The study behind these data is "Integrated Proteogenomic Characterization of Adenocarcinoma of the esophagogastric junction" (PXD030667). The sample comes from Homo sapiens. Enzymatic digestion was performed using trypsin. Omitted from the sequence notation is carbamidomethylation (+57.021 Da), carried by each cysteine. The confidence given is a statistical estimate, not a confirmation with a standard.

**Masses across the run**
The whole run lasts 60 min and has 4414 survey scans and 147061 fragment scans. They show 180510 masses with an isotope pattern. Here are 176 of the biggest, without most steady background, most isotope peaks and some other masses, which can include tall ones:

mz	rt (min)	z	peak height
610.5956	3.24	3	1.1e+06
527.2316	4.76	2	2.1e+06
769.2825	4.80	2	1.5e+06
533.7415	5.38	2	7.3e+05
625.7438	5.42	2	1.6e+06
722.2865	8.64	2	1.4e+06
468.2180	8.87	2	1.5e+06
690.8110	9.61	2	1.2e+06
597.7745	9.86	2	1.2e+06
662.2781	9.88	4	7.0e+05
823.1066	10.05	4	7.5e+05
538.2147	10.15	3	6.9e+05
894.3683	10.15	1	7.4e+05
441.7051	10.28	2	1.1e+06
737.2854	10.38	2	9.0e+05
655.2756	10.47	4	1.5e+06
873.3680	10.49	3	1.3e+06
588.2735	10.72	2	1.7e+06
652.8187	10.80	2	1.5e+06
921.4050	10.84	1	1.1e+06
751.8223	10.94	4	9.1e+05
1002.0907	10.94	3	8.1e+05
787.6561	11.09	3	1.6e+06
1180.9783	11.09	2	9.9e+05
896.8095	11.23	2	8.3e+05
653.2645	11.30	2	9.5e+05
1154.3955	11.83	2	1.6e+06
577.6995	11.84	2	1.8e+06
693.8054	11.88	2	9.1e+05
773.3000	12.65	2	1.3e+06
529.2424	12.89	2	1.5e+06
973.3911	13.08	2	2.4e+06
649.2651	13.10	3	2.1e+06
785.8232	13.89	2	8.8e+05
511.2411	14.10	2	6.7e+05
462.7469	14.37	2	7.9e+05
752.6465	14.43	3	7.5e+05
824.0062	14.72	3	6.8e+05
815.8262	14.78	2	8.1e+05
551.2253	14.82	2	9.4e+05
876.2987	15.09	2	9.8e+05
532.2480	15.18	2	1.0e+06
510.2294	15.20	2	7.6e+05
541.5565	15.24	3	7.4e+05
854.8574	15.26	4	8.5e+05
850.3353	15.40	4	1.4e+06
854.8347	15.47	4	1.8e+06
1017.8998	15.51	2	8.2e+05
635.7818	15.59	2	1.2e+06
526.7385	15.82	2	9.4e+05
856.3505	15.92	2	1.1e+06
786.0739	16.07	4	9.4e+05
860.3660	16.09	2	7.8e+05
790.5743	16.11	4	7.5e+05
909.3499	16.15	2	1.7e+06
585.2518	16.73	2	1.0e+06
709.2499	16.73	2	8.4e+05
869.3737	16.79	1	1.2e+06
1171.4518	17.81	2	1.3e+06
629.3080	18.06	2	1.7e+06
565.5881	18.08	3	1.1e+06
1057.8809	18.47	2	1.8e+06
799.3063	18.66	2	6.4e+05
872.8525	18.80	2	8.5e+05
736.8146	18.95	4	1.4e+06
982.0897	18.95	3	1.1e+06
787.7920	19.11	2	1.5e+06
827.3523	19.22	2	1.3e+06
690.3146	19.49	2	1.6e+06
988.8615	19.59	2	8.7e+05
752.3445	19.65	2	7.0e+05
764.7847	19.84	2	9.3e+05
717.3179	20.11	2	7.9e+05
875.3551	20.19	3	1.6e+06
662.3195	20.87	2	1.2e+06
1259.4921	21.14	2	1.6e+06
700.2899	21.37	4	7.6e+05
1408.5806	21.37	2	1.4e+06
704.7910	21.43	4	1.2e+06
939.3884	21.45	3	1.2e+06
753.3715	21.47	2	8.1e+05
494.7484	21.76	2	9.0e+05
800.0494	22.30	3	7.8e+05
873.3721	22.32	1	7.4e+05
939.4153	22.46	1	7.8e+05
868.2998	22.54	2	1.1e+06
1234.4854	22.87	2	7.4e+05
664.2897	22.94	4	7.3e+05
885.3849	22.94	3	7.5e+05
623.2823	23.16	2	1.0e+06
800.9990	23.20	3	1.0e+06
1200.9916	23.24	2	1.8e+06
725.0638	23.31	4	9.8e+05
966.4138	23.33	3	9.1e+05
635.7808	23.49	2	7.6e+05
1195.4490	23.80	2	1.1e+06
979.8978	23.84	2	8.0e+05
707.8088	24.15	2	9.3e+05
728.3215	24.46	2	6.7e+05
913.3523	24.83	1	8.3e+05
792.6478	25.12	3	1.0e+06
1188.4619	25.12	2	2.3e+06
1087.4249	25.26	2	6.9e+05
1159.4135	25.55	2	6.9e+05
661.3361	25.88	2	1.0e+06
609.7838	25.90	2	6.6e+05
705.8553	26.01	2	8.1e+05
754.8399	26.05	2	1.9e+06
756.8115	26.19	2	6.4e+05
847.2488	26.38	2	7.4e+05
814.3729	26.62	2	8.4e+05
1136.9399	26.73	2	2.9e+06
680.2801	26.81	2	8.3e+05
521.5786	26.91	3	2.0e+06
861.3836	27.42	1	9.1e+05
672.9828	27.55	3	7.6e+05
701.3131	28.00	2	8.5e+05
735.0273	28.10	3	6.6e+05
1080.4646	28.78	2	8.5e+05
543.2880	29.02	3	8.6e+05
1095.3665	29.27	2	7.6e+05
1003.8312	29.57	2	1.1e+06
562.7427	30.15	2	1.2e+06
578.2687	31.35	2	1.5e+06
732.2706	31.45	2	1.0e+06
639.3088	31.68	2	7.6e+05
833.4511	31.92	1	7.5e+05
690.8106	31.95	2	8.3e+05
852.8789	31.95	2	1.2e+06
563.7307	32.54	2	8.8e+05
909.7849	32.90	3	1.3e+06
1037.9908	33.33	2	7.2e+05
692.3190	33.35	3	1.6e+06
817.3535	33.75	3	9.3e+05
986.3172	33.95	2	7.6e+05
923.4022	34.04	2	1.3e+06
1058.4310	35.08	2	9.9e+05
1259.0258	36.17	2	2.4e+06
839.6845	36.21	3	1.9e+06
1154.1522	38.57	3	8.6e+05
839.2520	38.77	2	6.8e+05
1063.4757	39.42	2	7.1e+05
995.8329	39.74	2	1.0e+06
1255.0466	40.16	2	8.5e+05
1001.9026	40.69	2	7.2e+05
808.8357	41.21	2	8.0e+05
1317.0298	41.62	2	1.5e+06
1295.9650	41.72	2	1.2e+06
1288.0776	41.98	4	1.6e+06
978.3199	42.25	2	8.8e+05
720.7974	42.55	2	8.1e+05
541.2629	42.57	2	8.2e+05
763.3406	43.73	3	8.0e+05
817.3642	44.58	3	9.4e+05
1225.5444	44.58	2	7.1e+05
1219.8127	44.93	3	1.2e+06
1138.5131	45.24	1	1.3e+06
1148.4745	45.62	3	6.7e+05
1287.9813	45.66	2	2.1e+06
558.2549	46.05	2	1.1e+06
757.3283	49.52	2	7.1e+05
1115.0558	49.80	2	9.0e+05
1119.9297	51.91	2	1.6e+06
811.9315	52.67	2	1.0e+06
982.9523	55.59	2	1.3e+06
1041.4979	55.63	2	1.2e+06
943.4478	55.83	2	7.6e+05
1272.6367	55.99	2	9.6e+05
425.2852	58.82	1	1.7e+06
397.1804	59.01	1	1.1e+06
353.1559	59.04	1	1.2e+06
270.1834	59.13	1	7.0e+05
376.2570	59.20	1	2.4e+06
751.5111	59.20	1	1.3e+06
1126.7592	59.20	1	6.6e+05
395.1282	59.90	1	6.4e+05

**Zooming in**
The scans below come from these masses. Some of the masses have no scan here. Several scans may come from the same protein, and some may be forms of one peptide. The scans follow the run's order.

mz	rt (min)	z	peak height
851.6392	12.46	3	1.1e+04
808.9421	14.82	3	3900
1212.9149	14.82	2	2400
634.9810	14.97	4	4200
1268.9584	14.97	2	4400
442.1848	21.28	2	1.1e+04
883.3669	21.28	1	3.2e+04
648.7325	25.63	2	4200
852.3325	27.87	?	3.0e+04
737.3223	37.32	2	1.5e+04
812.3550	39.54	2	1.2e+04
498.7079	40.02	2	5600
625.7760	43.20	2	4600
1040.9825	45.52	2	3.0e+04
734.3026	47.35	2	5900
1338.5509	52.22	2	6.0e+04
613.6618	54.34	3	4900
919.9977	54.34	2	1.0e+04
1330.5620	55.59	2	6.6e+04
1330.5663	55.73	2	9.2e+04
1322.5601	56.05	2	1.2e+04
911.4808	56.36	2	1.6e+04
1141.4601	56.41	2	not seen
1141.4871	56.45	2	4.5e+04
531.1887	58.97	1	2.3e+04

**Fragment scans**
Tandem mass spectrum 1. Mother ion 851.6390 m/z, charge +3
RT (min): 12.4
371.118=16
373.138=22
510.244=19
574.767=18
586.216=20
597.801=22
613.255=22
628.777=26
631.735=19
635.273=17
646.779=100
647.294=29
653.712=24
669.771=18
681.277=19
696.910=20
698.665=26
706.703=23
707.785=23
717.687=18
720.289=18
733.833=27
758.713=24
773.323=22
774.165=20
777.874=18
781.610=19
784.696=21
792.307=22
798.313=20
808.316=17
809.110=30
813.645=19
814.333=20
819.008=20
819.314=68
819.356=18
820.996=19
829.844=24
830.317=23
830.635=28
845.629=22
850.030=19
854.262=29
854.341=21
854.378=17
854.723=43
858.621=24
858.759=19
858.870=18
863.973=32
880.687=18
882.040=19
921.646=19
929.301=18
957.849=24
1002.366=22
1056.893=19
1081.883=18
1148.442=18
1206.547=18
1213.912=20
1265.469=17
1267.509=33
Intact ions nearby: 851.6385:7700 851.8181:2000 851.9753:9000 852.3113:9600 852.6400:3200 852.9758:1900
Peak labels: 510.244 [y8++], 574.767 [y9++], 758.713 [b12-H2O++], 845.629 [precursor-H2O+++]
Hits:
- KM[+15.9949]S[+79.9663]DDEDDDEEEYGKEEHEK [45%]
- KM[+15.9949]SDDEDDDEEEY[+79.9663]GKEEHEK [10%]
These differ only in where the modification sits.

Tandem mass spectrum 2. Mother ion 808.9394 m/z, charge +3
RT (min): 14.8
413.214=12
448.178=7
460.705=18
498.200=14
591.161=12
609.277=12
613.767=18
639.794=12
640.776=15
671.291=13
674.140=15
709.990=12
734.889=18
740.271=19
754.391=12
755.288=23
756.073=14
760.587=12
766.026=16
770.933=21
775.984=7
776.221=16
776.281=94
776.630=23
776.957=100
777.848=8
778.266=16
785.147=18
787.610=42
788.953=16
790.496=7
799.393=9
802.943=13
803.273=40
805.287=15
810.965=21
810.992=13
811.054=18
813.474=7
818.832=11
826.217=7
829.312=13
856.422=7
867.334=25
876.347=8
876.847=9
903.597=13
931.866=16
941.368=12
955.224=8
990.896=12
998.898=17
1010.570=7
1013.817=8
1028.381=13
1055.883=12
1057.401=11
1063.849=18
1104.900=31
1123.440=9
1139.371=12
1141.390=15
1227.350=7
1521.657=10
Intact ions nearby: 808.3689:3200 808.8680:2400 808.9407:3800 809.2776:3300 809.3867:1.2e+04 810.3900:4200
Peak labels: 413.214 [y3], 671.291 [y5], 674.140 [b5], 776.281 [precursor-H3PO4+++], 787.610 [precursor-CH4SO+++], 799.393 [y6], 802.943 [precursor-H2O+++], 803.273 [precursor-NH3+++], 818.832 [y13++], 856.422 [y7], 867.334 [y14-H2O++], 876.347 [y14++], 876.847 [y14++ isotope], 931.866 [y15-H2O++], 955.224 [b8-CH4SO], 1055.883 [y17++], 1521.657 [y12]
Hits:
- M[+15.9949]S[+79.9663]DDEDDDEEEYGKEEHEK [90%]

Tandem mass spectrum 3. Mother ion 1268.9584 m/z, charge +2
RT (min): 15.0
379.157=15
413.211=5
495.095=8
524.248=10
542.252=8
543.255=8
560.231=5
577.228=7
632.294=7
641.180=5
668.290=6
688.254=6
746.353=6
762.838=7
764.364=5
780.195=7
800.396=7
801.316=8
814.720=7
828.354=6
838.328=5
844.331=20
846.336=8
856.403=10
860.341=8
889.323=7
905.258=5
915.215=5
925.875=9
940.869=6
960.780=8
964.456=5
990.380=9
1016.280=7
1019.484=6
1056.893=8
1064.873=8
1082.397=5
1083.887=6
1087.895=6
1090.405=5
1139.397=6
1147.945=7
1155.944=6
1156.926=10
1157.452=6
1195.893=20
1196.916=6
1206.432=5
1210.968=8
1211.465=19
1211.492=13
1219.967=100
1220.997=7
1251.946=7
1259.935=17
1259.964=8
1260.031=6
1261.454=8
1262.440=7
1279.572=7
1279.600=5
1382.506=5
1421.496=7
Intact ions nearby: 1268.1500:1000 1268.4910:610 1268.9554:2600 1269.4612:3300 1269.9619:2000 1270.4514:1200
Peak labels: 413.211 [y3], 524.248 [y4-H2O], 542.252 [y4], 688.254 [b6-H3PO4], 856.403 [y7], 940.869 [y15++], 1016.280 [b8], 1019.484 [y8], 1082.397 [b18-H3PO4++], 1090.405 [y18-H3PO4++], 1139.397 [y18++], 1155.944 [y19-H3PO4++], 1195.893 [b19++], 1219.967 [precursor-H3PO4++], 1259.964 [precursor-H2O++]
Hits:
- KMS[+79.9663]DDEDDDEEEYGKEEHEK [99%]

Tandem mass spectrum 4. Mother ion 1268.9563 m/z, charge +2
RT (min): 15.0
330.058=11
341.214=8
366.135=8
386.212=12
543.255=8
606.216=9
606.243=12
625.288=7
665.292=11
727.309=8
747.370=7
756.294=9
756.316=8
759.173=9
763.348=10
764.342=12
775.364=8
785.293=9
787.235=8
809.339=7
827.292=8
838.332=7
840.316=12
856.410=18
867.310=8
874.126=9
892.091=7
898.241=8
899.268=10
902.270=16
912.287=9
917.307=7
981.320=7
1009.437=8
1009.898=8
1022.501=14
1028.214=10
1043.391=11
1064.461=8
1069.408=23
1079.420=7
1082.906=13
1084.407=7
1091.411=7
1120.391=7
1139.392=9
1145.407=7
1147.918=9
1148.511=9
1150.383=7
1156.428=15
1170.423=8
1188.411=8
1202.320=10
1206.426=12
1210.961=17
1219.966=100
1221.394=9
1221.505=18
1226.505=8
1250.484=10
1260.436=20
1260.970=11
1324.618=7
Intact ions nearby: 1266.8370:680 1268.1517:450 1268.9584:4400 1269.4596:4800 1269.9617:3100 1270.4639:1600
Peak labels: 856.410 [y7], 1139.392 [y18++], 1148.511 [y9], 1219.966 [precursor-H3PO4++], 1260.436 [precursor-NH3++]
Hits:
- KMS[+79.9663]DDEDDDEEEYGKEEHEK [45%]
- KMSDDEDDDEEEY[+79.9663]GKEEHEK [10%]
These differ only in where the modification sits.

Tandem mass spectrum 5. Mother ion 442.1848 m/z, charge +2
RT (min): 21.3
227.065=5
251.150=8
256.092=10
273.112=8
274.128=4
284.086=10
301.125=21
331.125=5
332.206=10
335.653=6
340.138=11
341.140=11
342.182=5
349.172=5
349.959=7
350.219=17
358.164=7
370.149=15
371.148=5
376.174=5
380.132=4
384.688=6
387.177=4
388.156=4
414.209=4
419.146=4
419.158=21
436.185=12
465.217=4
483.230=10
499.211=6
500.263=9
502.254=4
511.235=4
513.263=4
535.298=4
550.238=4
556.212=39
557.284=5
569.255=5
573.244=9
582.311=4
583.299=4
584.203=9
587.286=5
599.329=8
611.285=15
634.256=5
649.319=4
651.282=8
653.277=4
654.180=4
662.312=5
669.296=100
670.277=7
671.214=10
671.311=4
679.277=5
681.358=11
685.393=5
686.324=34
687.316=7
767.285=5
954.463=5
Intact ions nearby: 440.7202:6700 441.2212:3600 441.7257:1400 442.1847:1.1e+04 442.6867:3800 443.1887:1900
Peak labels: 332.206 [b3-H2O], 350.219 [b3], 436.185 [y4-H3PO4], 573.244 [y5-H3PO4], 582.311 [b5-H3PO4], 654.180 [y5-NH3], 671.214 [y5], 686.324 [y6-H3PO4], 767.285 [y6-NH3]
Hits:
- VLHYS[+79.9663]QG [90%]

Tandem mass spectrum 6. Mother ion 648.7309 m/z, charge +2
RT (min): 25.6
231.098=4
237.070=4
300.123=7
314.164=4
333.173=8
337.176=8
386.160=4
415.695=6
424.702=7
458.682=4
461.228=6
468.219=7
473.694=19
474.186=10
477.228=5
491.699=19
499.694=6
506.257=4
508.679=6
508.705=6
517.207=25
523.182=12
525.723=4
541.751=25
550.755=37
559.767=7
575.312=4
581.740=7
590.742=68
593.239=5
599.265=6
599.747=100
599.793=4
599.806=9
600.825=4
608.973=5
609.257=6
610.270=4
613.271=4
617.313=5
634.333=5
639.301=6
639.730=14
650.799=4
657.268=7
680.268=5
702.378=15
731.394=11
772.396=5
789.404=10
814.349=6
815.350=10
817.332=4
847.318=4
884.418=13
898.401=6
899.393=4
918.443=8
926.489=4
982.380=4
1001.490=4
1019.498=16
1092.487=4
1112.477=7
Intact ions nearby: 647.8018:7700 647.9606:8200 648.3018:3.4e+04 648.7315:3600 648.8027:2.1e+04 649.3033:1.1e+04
Peak labels: none
Hits: unknown

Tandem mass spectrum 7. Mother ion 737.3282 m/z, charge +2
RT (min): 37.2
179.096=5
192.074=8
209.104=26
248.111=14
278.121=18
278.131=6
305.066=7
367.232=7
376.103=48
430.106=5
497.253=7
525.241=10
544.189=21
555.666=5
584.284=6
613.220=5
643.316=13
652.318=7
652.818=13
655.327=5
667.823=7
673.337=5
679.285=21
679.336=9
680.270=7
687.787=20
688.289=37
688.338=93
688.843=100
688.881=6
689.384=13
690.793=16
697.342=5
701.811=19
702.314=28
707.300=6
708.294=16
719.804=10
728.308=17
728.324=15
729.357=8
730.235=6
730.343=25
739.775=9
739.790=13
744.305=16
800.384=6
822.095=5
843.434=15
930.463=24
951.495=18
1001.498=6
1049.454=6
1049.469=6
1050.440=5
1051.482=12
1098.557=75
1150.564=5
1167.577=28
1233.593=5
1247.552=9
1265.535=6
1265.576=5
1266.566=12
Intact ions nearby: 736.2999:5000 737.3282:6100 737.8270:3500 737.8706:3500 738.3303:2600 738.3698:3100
Peak labels: 209.104 [b2], 278.121 [b3-H3PO4], 305.066 [int(HS[+79.9663])], 376.103 [b3], 544.189 [b5], 584.284 [y11-H3PO4++], 613.220 [b6-H2O], 643.316 [y5], 652.818 [y12-H3PO4++], 688.338 [precursor-H3PO4++], 688.843 [precursor-H3PO4++ isotope], 701.811 [y12++], 702.314 [y12++ isotope], 728.324 [precursor-H2O++], 730.343 [y6], 744.305 [b7], 843.434 [y7], 930.463 [y8], 1001.498 [y9], 1049.454 [b10], 1098.557 [y10], 1167.577 [y11-H3PO4], 1247.552 [y11-H2O], 1265.576 [y11]
Hits:
- AHS[+79.9663]PASLSFASYR [99%]

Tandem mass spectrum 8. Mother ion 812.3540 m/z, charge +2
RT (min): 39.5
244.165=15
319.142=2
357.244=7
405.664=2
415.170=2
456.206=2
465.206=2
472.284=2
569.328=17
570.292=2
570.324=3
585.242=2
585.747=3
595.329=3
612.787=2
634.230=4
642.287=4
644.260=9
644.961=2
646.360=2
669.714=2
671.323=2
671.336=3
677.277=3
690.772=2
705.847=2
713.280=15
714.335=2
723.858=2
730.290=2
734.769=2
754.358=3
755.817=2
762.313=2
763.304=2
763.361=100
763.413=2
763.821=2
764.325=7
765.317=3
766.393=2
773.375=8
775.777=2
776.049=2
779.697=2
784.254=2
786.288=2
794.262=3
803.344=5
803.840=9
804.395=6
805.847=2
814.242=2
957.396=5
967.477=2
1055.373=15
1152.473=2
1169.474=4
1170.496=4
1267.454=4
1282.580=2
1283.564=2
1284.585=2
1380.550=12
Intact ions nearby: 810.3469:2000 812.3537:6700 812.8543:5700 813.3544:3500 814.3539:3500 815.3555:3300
Peak labels: 244.165 [y2], 357.244 [y3], 405.664 [b7-H3PO4++], 472.284 [y4], 569.328 [y5], 570.292 [int(PFPDI)], 585.242 [b10-H3PO4++], 585.747 [b10-H3PO4++ isotope], 634.230 [b10++], 644.260 [b5], 690.772 [b11++], 713.280 [b6-H3PO4], 730.290 [b12-H2O++], 763.361 [precursor-H3PO4++], 803.344 [precursor-H2O++], 803.840 [precursor-NH3++], 957.396 [b8-H3PO4], 1055.373 [b8], 1169.474 [b10-H3PO4], 1267.454 [b10], 1282.580 [b11-H3PO4], 1380.550 [b11]
Hits:
- RDENES[+79.9663]PFPDIPK [99%]

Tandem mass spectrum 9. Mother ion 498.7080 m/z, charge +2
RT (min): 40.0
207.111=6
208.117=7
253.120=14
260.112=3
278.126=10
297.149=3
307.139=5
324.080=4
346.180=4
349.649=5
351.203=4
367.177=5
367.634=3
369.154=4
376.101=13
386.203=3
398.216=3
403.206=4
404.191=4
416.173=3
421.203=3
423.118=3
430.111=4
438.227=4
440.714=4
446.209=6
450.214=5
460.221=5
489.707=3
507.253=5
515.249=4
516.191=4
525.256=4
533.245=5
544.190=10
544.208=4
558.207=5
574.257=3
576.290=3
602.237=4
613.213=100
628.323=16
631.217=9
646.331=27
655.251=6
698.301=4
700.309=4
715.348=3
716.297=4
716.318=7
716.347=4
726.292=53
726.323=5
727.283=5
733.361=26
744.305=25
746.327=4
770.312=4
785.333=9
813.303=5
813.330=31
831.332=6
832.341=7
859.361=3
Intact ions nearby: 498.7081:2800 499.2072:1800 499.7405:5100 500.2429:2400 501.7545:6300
Compared with scan 7, this peptide measures about 477.24 Da lighter. The peaks in common include that scan's b3, b5 and b7.
Peak labels: 253.120 [y2], 278.126 [b3-H3PO4], 376.101 [b3], 416.173 [b8++], 446.209 [b5-H3PO4], 489.707 [precursor-H2O++], 516.191 [a5], 533.245 [b6-H3PO4], 544.190 [b5], 613.213 [b6-H2O], 631.217 [b6], 646.331 [b7-H3PO4], 726.292 [b7-H2O], 733.361 [b8-H3PO4], 744.305 [b7], 770.312 [y7-H2O], 813.330 [b8-H2O], 831.332 [b8]
Hits:
- AHS[+79.9663]PASLSF [99%]

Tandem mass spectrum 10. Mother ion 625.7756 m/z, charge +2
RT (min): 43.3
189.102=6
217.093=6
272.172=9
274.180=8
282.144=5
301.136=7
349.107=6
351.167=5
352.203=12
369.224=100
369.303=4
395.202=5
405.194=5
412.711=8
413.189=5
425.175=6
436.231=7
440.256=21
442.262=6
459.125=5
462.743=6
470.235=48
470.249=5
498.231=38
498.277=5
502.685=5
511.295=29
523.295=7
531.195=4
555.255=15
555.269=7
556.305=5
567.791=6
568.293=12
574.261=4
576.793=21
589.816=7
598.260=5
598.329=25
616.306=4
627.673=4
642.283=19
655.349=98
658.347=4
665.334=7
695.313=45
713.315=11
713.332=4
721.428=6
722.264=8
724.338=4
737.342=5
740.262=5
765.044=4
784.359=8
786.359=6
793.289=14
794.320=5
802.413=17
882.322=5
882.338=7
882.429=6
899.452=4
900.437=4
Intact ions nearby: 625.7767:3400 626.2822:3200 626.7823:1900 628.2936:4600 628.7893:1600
Peak labels: 272.172 [y2], 282.144 [b3], 351.167 [b4-H3PO4], 369.224 [y3], 440.256 [y4], 459.125 [int(S[+79.9663]FGS)], 498.231 [b5-H3PO4], 511.295 [y5], 555.255 [b6-H3PO4], 576.793 [precursor-H3PO4++], 598.329 [y6], 642.283 [b7-H3PO4], 655.349 [y7], 713.332 [b8-H3PO4], 740.262 [b7], 784.359 [b9-H3PO4], 793.289 [b8-H2O], 802.413 [y8], 882.338 [b9]
Hits:
- [-17.0265]-QVAS[+79.9663]FGSAAPPR [99%]

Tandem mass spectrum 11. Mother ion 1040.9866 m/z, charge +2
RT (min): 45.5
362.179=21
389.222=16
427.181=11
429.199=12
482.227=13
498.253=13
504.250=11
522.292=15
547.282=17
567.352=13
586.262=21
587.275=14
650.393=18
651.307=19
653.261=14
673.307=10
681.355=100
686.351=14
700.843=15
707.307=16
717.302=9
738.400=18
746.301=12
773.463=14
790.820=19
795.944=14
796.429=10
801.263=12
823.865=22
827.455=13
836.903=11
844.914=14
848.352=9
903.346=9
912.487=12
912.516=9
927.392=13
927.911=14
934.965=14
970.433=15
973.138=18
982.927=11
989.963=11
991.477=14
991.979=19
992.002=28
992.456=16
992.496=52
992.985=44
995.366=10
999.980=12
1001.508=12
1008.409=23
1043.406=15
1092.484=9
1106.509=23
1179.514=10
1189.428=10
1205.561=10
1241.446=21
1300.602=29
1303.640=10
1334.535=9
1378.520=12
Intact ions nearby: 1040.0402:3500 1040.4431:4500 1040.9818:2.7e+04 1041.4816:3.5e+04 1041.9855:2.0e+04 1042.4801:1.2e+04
Peak labels: 653.261 [b5], 681.355 [y6], 795.944 [y14-H3PO4++], 844.914 [y14++], 934.965 [y16-H3PO4++], 991.477 [b8], 992.002 [precursor-H3PO4++], 992.496 [y9-H3PO4], 1106.509 [b9], 1300.602 [y11]
Hits:
- NYDPYKPLDIT[+79.9663]PPPDQK [90%]

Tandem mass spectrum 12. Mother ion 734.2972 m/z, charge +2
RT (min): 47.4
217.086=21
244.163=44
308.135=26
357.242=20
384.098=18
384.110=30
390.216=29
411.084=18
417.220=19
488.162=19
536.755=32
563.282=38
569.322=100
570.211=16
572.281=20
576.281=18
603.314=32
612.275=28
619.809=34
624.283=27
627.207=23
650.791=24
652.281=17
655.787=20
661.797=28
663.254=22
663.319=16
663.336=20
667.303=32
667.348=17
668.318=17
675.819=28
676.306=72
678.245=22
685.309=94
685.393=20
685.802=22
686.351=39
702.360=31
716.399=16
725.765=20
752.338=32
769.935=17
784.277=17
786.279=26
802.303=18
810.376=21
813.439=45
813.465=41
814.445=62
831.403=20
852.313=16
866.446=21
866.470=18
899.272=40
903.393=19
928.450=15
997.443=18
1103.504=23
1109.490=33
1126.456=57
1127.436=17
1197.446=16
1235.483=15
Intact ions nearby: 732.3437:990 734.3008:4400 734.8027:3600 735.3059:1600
Compared with scan 8, the neutral mass is about 156.11 Da lighter. Recurring here: that scan's y2, y3 and y5. Shifted by that mass: that scan's b8 to 899.272 (b7 here).
Peak labels: 217.086 [a2], 244.163 [y2], 357.242 [y3], 488.162 [b4], 563.282 [y10-H3PO4++], 569.322 [y5], 612.275 [y10++], 685.309 [precursor-H3PO4++], 716.399 [y6], 813.439 [y7], 899.272 [b7], 1109.490 [y9], 1126.456 [b10-H3PO4]
Hits:
- DENES[+79.9663]PFPDIPK [99%]

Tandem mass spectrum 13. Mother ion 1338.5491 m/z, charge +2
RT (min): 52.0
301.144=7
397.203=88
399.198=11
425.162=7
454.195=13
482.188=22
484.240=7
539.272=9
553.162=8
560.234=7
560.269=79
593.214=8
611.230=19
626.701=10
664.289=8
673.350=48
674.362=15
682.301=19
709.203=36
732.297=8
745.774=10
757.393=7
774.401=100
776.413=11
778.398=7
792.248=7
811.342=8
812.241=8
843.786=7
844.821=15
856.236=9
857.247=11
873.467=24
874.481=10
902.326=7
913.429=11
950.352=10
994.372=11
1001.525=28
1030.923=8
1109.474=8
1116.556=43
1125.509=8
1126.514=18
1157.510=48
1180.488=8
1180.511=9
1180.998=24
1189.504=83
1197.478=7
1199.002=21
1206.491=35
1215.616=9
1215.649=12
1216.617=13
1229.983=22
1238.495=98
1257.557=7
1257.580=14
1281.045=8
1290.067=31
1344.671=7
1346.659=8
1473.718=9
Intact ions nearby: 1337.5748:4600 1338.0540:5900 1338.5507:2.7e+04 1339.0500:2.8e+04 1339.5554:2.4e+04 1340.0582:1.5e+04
Peak labels: 397.203 [y3], 484.240 [b5], 553.162 [int(EEM[+15.9949]M[+15.9949])], 560.269 [y4], 673.350 [y5], 682.301 [b7-H3PO4], 709.203 [int(PGES[+79.9663]EE)], 774.401 [y6], 811.342 [b8-H3PO4], 873.467 [y7], 1001.525 [y8], 1116.556 [y9], 1189.504 [y20-H3PO4++], 1206.491 [y20-CH4SO++], 1215.616 [y10], 1216.617 [y10 isotope], 1229.983 [y20-NH3++], 1238.495 [y20++], 1344.671 [y11], 1473.718 [y12]
Hits:
- SLPGES[+79.9663]EEM[+15.9949]M[+15.9949]EEVDQVTLYSYK [99%]

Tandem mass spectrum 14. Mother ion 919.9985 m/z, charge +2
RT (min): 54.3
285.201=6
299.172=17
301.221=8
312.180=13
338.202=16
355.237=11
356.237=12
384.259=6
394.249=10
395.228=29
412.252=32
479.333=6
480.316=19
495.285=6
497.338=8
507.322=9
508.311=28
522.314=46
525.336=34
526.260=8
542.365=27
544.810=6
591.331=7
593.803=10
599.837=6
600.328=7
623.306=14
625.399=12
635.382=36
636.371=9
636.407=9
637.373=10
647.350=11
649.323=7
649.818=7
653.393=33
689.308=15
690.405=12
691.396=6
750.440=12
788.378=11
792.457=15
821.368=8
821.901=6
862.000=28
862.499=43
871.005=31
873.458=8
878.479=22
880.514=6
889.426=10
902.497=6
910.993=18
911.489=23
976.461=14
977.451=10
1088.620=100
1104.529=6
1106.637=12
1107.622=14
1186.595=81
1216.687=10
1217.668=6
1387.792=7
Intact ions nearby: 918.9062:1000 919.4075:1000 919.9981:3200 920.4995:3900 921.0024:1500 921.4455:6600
Peak labels: 299.172 [int(GLQ)], 312.180 [y2], 338.202 [b3-NH3], 355.237 [b3], 384.259 [a4], 394.249 [b4-H2O], 395.228 [b4-NH3], 412.252 [b4], 507.322 [b5-H2O], 508.311 [b5-NH3], 522.314 [y4], 525.336 [b5], 544.810 [y10-H3PO4++], 591.331 [y5-H3PO4], 593.803 [y10++], 625.399 [a6], 635.382 [b6-H2O], 636.371 [b6-NH3], 649.323 [y11-NH3++], 653.393 [b6], 689.308 [y5], 690.405 [y6-H3PO4], 750.440 [b7], 788.378 [y6], 871.005 [precursor-H3PO4++], 878.479 [y8-H3PO4], 889.426 [y7], 910.993 [precursor-H2O++], 911.489 [precursor-NH3++], 976.461 [y8], 1088.620 [y10-H3PO4], 1186.595 [y10], 1216.687 [y11-H3PO4]
Hits:
- QLLGLQPISTVS[+79.9663]PLHR [99%]

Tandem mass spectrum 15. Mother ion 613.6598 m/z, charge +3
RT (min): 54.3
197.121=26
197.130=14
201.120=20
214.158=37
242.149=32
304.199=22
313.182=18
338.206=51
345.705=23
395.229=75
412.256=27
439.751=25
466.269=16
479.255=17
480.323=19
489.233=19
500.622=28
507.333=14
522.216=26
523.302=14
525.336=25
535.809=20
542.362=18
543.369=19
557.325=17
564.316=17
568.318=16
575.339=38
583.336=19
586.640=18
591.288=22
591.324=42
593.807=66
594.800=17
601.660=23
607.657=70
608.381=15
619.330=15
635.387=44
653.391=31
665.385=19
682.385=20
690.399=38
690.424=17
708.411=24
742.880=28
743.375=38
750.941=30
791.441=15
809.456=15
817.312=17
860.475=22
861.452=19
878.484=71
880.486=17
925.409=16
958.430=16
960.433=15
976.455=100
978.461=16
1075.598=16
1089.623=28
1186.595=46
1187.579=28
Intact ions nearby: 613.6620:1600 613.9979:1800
The same neutral mass as scan 14, in a different charge state and at about the same time. Recurring here: scan 14's b4, b5, b6, y8, y10 and y10++.
Peak labels: 214.158 [a2], 242.149 [b2], 338.206 [b3-NH3], 345.705 [y6-H3PO4++], 395.229 [b4-NH3], 412.256 [b4], 439.751 [y8-H3PO4++], 507.333 [b5-H2O], 525.336 [b5], 593.807 [y10++], 607.657 [precursor-H2O+++], 635.387 [b6-H2O], 653.391 [b6], 665.385 [y12-H3PO4++], 690.399 [y6-H3PO4], 742.880 [y13++], 743.375 [y13++ isotope], 791.441 [y7-H3PO4], 878.484 [y8-H3PO4], 976.455 [y8], 1186.595 [y10]
Hits:
- QLLGLQPISTVS[+79.9663]PLHR [98%]

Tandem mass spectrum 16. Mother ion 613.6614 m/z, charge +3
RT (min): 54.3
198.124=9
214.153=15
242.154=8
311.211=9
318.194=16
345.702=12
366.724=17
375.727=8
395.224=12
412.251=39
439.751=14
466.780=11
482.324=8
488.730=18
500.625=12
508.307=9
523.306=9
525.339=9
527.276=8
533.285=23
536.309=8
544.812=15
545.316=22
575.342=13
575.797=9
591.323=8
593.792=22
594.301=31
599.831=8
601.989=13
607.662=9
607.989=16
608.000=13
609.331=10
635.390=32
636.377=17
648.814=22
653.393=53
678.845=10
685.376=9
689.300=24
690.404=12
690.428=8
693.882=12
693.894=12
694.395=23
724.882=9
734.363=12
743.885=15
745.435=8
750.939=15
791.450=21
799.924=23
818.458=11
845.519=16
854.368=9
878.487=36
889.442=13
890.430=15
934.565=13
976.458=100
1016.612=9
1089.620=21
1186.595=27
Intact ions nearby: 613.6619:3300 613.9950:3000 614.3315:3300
Same precursor as scan 15 and at about the same time. Shared peaks include that scan's b2, b4, b5, b6, y8 and y10.
Peak labels: 214.153 [a2], 242.154 [b2], 345.702 [y6-H3PO4++], 395.224 [b4-NH3], 412.251 [b4], 439.751 [y8-H3PO4++], 488.730 [y8++], 508.307 [b5-NH3], 525.339 [b5], 533.285 [y14+++], 544.812 [y10-H3PO4++], 591.323 [y5-H3PO4], 593.792 [y10++], 607.662 [precursor-H2O+++], 607.989 [precursor-NH3+++], 608.000 [precursor-H2O+++ isotope], 635.390 [b6-H2O], 636.377 [b6-NH3], 648.814 [y11-H2O++], 653.393 [b6], 689.300 [y5], 690.404 [y6-H3PO4], 693.894 [y13-H3PO4++], 734.363 [y13-NH3++], 791.450 [y7-H3PO4], 845.519 [b8-H2O], 878.487 [y8-H3PO4], 889.442 [y7], 976.458 [y8], 1186.595 [y10]
Hits:
- QLLGLQPISTVS[+79.9663]PLHR [99%]

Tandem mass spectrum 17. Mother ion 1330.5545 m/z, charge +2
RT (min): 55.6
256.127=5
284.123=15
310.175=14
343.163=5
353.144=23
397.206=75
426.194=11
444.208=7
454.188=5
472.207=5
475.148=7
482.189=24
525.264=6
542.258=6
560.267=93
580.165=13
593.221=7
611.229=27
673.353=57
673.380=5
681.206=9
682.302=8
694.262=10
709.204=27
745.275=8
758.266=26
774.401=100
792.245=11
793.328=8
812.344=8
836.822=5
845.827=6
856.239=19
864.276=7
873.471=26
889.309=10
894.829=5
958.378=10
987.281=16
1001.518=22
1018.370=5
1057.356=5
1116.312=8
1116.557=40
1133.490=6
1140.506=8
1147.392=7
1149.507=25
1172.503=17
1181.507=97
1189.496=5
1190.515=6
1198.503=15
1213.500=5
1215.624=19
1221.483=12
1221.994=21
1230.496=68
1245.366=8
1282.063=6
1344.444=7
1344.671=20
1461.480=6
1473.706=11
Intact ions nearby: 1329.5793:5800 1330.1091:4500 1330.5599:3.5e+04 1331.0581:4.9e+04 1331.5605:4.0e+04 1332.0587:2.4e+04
Relative to scan 13, the neutral mass is about 15.99 Da lighter. The peaks in common include scan 13's y5, y6, y7, y8, y9, y10, y11 and y12. Moved by the same mass, divided by the ion's charge: that scan's y20++ to 1230.496.
Peak labels: 284.123 [int(PGE)], 310.175 [y2], 343.163 [int(VDQ)], 397.206 [y3], 444.208 [int(DQVT)], 542.258 [y4-H2O], 560.267 [y4], 580.165 [int(PGES[+79.9663]E)], 673.353 [y5], 682.302 [b7-H3PO4], 709.204 [int(PGES[+79.9663]EE)], 774.401 [y6], 873.471 [y7], 958.378 [b9-H3PO4], 1001.518 [y8], 1116.557 [y9], 1181.507 [y20-H3PO4++], 1215.624 [y10], 1221.483 [y20-H2O++], 1221.994 [y20-NH3++], 1230.496 [y20++], 1344.671 [y11], 1473.706 [y12]
Hits:
- SLPGES[+79.9663]EEM[+15.9949]MEEVDQVTLYSYK [98%]

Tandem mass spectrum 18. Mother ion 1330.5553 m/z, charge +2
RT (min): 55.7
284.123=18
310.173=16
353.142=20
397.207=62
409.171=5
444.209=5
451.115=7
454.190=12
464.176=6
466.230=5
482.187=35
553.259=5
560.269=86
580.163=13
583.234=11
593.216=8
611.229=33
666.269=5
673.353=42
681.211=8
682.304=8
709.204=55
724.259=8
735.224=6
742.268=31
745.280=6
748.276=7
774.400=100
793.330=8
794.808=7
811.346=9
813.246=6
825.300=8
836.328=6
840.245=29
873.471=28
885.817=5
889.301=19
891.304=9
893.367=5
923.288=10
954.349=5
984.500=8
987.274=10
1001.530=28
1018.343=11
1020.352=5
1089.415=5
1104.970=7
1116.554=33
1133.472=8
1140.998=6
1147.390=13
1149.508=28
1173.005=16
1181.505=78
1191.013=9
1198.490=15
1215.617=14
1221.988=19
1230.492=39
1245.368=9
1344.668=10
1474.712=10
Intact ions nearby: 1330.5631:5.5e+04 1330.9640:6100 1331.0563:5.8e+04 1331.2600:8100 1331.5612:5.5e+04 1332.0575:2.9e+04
Same precursor as scan 17 and at about the same time. A modification may sit on another residue here, which would move the fragments between the two sites. The peaks in common include scan 17's y5, y6, y7, y8, y9, y10, y11 and y20++.
Peak labels: 284.123 [int(PGE)], 310.173 [y2], 397.207 [y3], 444.209 [int(DQVT)], 466.230 [b5-H2O], 553.259 [b6-H3PO4], 560.269 [y4], 580.163 [int(PGES[+79.9663]E)], 673.353 [y5], 682.304 [b7-H3PO4], 709.204 [int(PGES[+79.9663]EE)], 774.400 [y6], 811.346 [b8-H3PO4], 873.471 [y7], 891.304 [b8-H2O], 984.500 [y8-NH3], 1001.530 [y8], 1089.415 [b10-H3PO4], 1116.554 [y9], 1181.505 [y20-H3PO4++], 1198.490 [y20-CH4SO++], 1215.617 [y10], 1221.988 [y20-NH3++], 1230.492 [y20++], 1344.668 [y11]
Hits:
- SLPGES[+79.9663]EEMM[+15.9949]EEVDQVTLYSYK [98%]

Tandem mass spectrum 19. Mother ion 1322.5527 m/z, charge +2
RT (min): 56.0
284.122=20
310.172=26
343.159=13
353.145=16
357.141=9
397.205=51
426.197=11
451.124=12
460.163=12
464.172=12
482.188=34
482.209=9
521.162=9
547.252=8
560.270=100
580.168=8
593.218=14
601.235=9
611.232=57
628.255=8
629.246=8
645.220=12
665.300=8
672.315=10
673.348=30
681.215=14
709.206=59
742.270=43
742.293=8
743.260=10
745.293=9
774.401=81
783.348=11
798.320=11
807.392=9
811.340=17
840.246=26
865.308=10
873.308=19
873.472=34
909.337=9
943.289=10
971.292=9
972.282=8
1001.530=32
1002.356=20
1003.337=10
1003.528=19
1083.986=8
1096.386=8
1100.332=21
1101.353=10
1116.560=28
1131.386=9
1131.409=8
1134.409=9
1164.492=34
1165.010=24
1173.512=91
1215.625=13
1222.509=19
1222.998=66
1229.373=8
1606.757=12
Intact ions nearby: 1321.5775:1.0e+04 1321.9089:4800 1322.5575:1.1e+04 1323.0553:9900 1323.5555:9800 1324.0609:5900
Against scan 17, this peptide measures about 16.00 Da lighter. Recurring here: scan 17's y3, y4, y5, y6, y7, y8, y9 and y10. Moved by the same mass, divided by the ion's charge: scan 17's y20++ to 1222.509.
Peak labels: 284.122 [int(PGE)], 310.172 [y2], 343.159 [int(VDQ)], 397.205 [y3], 451.124 [int(PGES[+79.9663])], 560.270 [y4], 580.168 [int(PGES[+79.9663]E)], 673.348 [y5], 709.206 [int(PGES[+79.9663]EE)], 774.401 [y6], 811.340 [b8-H3PO4], 873.472 [y7], 909.337 [b8], 1001.530 [y8], 1116.560 [y9], 1173.512 [y20-H3PO4++], 1215.625 [y10], 1222.509 [y20++]
Hits:
- SLPGES[+79.9663]EEMMEEVDQVTLYSYK [95%]
- S[+79.9663]LPGESEEMMEEVDQVTLYSYK [5%]
These differ only in where the modification sits.

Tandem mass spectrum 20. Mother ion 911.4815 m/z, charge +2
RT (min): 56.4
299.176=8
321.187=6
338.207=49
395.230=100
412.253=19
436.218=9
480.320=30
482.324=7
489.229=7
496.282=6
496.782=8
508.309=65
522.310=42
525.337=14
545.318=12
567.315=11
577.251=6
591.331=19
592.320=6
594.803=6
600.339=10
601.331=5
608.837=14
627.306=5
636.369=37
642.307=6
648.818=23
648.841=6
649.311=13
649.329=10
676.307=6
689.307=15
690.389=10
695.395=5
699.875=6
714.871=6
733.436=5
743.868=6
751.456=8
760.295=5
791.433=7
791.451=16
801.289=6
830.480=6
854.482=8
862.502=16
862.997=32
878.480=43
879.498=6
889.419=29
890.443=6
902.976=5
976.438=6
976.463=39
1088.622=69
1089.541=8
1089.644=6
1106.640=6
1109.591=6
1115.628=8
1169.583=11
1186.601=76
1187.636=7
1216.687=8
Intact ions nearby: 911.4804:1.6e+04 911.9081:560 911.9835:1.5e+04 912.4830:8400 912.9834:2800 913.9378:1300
Compared with scan 15, this peptide measures about 17.01 Da lighter. Recurring here: that scan's y8 and y10. Shifted by that mass: that scan's b6 to 636.369.
Peak labels: 321.187 [b3-NH3], 338.207 [b3], 395.230 [b4], 412.253 [int(LGLQ)], 480.320 [a5], 496.282 [y9-H3PO4++], 496.782 [y9-H3PO4++ isotope], 508.309 [b5], 522.310 [y4], 591.331 [y5-H3PO4], 608.837 [y11-H3PO4++], 636.369 [b6], 648.818 [y11-H2O++], 649.311 [y11-NH3++], 689.307 [y5], 733.436 [b7], 791.451 [y7-H3PO4], 862.502 [precursor-H3PO4++], 862.997 [precursor-H3PO4++ isotope], 878.480 [y8-H3PO4], 889.419 [y7], 902.976 [precursor-NH3++], 976.463 [y8], 1088.622 [y10-H3PO4], 1089.541 [y9], 1115.628 [b11-H2O], 1169.583 [y10-NH3], 1186.601 [y10], 1216.687 [y11-H3PO4]
Hits:
- [-17.0265]-QLLGLQPISTVS[+79.9663]PLHR [99%]

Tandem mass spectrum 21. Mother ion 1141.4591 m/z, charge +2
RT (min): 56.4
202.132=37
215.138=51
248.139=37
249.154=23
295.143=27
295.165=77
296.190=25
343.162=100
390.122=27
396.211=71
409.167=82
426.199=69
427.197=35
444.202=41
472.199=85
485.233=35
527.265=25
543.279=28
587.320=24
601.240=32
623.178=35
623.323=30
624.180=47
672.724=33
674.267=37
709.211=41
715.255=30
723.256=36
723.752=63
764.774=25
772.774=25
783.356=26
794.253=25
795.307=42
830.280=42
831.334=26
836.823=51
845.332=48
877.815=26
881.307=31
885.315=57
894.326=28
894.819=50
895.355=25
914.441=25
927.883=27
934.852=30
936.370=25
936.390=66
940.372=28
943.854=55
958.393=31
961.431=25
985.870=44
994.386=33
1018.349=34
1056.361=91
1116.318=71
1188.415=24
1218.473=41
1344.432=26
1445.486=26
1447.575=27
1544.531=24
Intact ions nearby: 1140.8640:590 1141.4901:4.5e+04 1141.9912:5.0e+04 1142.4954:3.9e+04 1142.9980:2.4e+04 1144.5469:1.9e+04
Peak labels: 295.165 [y2], 396.211 [y3], 958.393 [b9-H3PO4], 1056.361 [b9], 1218.473 [b11-H3PO4], 1445.486 [b12], 1544.531 [b13]
Hits:
- SLPGES[+79.9663]EEM[+15.9949]MEEVDQVTLY [50%]
- S[+79.9663]LPGESEEM[+15.9949]MEEVDQVTLY [35%]
These differ only in where the modification sits.

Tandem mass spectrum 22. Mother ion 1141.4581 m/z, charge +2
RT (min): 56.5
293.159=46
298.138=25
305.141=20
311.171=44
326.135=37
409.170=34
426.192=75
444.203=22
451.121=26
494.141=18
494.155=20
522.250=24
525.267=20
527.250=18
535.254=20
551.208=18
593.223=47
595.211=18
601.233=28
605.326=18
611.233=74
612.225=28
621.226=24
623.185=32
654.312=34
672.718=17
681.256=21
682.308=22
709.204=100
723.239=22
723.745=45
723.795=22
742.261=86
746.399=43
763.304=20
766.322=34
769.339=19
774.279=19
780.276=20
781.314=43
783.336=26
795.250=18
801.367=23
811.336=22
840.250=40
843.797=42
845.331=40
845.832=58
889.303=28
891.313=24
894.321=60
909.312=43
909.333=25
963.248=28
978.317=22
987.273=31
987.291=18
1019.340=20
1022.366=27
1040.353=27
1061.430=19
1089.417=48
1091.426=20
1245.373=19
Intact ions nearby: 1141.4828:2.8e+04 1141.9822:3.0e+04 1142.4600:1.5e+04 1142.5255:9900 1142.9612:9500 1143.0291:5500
Peak labels: 605.326 [y5-H2O], 682.308 [b7-H3PO4], 780.276 [b7], 811.336 [b8-H3PO4], 891.313 [b8-H2O], 909.333 [b8], 1022.366 [b9-H2O], 1040.353 [b9], 1089.417 [b10-H3PO4]
Hits:
- SLPGES[+79.9663]EEMM[+15.9949]EEVDQVTLY [35%]
- S[+79.9663]LPGESEEMM[+15.9949]EEVDQVTLY [20%]
These differ only in where the modification sits.

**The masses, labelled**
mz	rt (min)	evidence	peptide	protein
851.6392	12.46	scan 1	KM[+15.9949]S[+79.9663]DDEDDDEEEYGKEEHEK (only a guess)	SUPT6H, if the peptide is right
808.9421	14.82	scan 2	M[+15.9949]S[+79.9663]DDEDDDEEEYGKEEHEK	SUPT6H
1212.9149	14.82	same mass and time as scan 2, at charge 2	M[+15.9949]S[+79.9663]DDEDDDEEEYGKEEHEK	SUPT6H
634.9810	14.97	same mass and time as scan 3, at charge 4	KMS[+79.9663]DDEDDDEEEYGKEEHEK	SUPT6H
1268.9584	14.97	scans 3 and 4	KMS[+79.9663]DDEDDDEEEYGKEEHEK	SUPT6H
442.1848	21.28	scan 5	VLHYS[+79.9663]QG	PARP4
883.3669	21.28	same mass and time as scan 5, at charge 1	VLHYS[+79.9663]QG	PARP4
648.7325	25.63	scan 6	unknown	-
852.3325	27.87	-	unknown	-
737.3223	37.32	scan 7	AHS[+79.9663]PASLSFASYR	PARP4
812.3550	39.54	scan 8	RDENES[+79.9663]PFPDIPK	PARP4
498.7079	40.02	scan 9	AHS[+79.9663]PASLSF	PARP4
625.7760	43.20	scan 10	[-17.0265]-QVAS[+79.9663]FGSAAPPR	PARP4
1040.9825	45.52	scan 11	NYDPYKPLDIT[+79.9663]PPPDQK	PARP4
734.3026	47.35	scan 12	DENES[+79.9663]PFPDIPK	PARP4
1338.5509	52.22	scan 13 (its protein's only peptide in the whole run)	SLPGES[+79.9663]EEM[+15.9949]M[+15.9949]EEVDQVTLYSYK	ITIH2 (rests on one peptide)
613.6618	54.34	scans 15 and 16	QLLGLQPISTVS[+79.9663]PLHR	PARP4
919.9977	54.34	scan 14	QLLGLQPISTVS[+79.9663]PLHR	PARP4
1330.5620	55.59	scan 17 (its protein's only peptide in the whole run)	SLPGES[+79.9663]EEM[+15.9949]MEEVDQVTLYSYK	ITIH2 (rests on one peptide)
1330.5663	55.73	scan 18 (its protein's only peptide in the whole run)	SLPGES[+79.9663]EEMM[+15.9949]EEVDQVTLYSYK	ITIH2 (rests on one peptide)
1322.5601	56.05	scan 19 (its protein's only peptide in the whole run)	SLPGES[+79.9663]EEMMEEVDQVTLYSYK (site uncertain)	ITIH2 (rests on one peptide)
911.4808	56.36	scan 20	[-17.0265]-QLLGLQPISTVS[+79.9663]PLHR	PARP4
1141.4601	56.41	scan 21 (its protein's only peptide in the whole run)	SLPGES[+79.9663]EEM[+15.9949]MEEVDQVTLY (site uncertain)	ITIH2 (rests on one peptide)
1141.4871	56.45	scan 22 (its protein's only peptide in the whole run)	SLPGES[+79.9663]EEMM[+15.9949]EEVDQVTLY (only a guess)	ITIH2, if the peptide is right (rests on one peptide)
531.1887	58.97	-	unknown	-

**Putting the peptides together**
- Scans 2 and 3: 2 peptides of Transcription elongation factor SPT6 (SUPT6H, Q7KZ85). These scans cover residues 123-142 of its 1726 residues. Scans 1 and 4 may belong here too.
- Scans 5, 7, 8, 9, 10, 11, 12, 14, 15, 16 and 20: 8 peptides of Protein mono-ADP-ribosyltransferase PARP4 (PARP4, Q9UKK3). These scans cover residues 91-107, 1181-1193, 1333-1357 and 1702-1724 of its 1724 residues.
- Scans 13, 17, 18, 19 and 21: 2 peptides of Inter-alpha-trypsin inhibitor heavy chain H2 (ITIH2, P19823). These scans cover residues 55-76 of its 946 residues. Scan 22 may belong here too.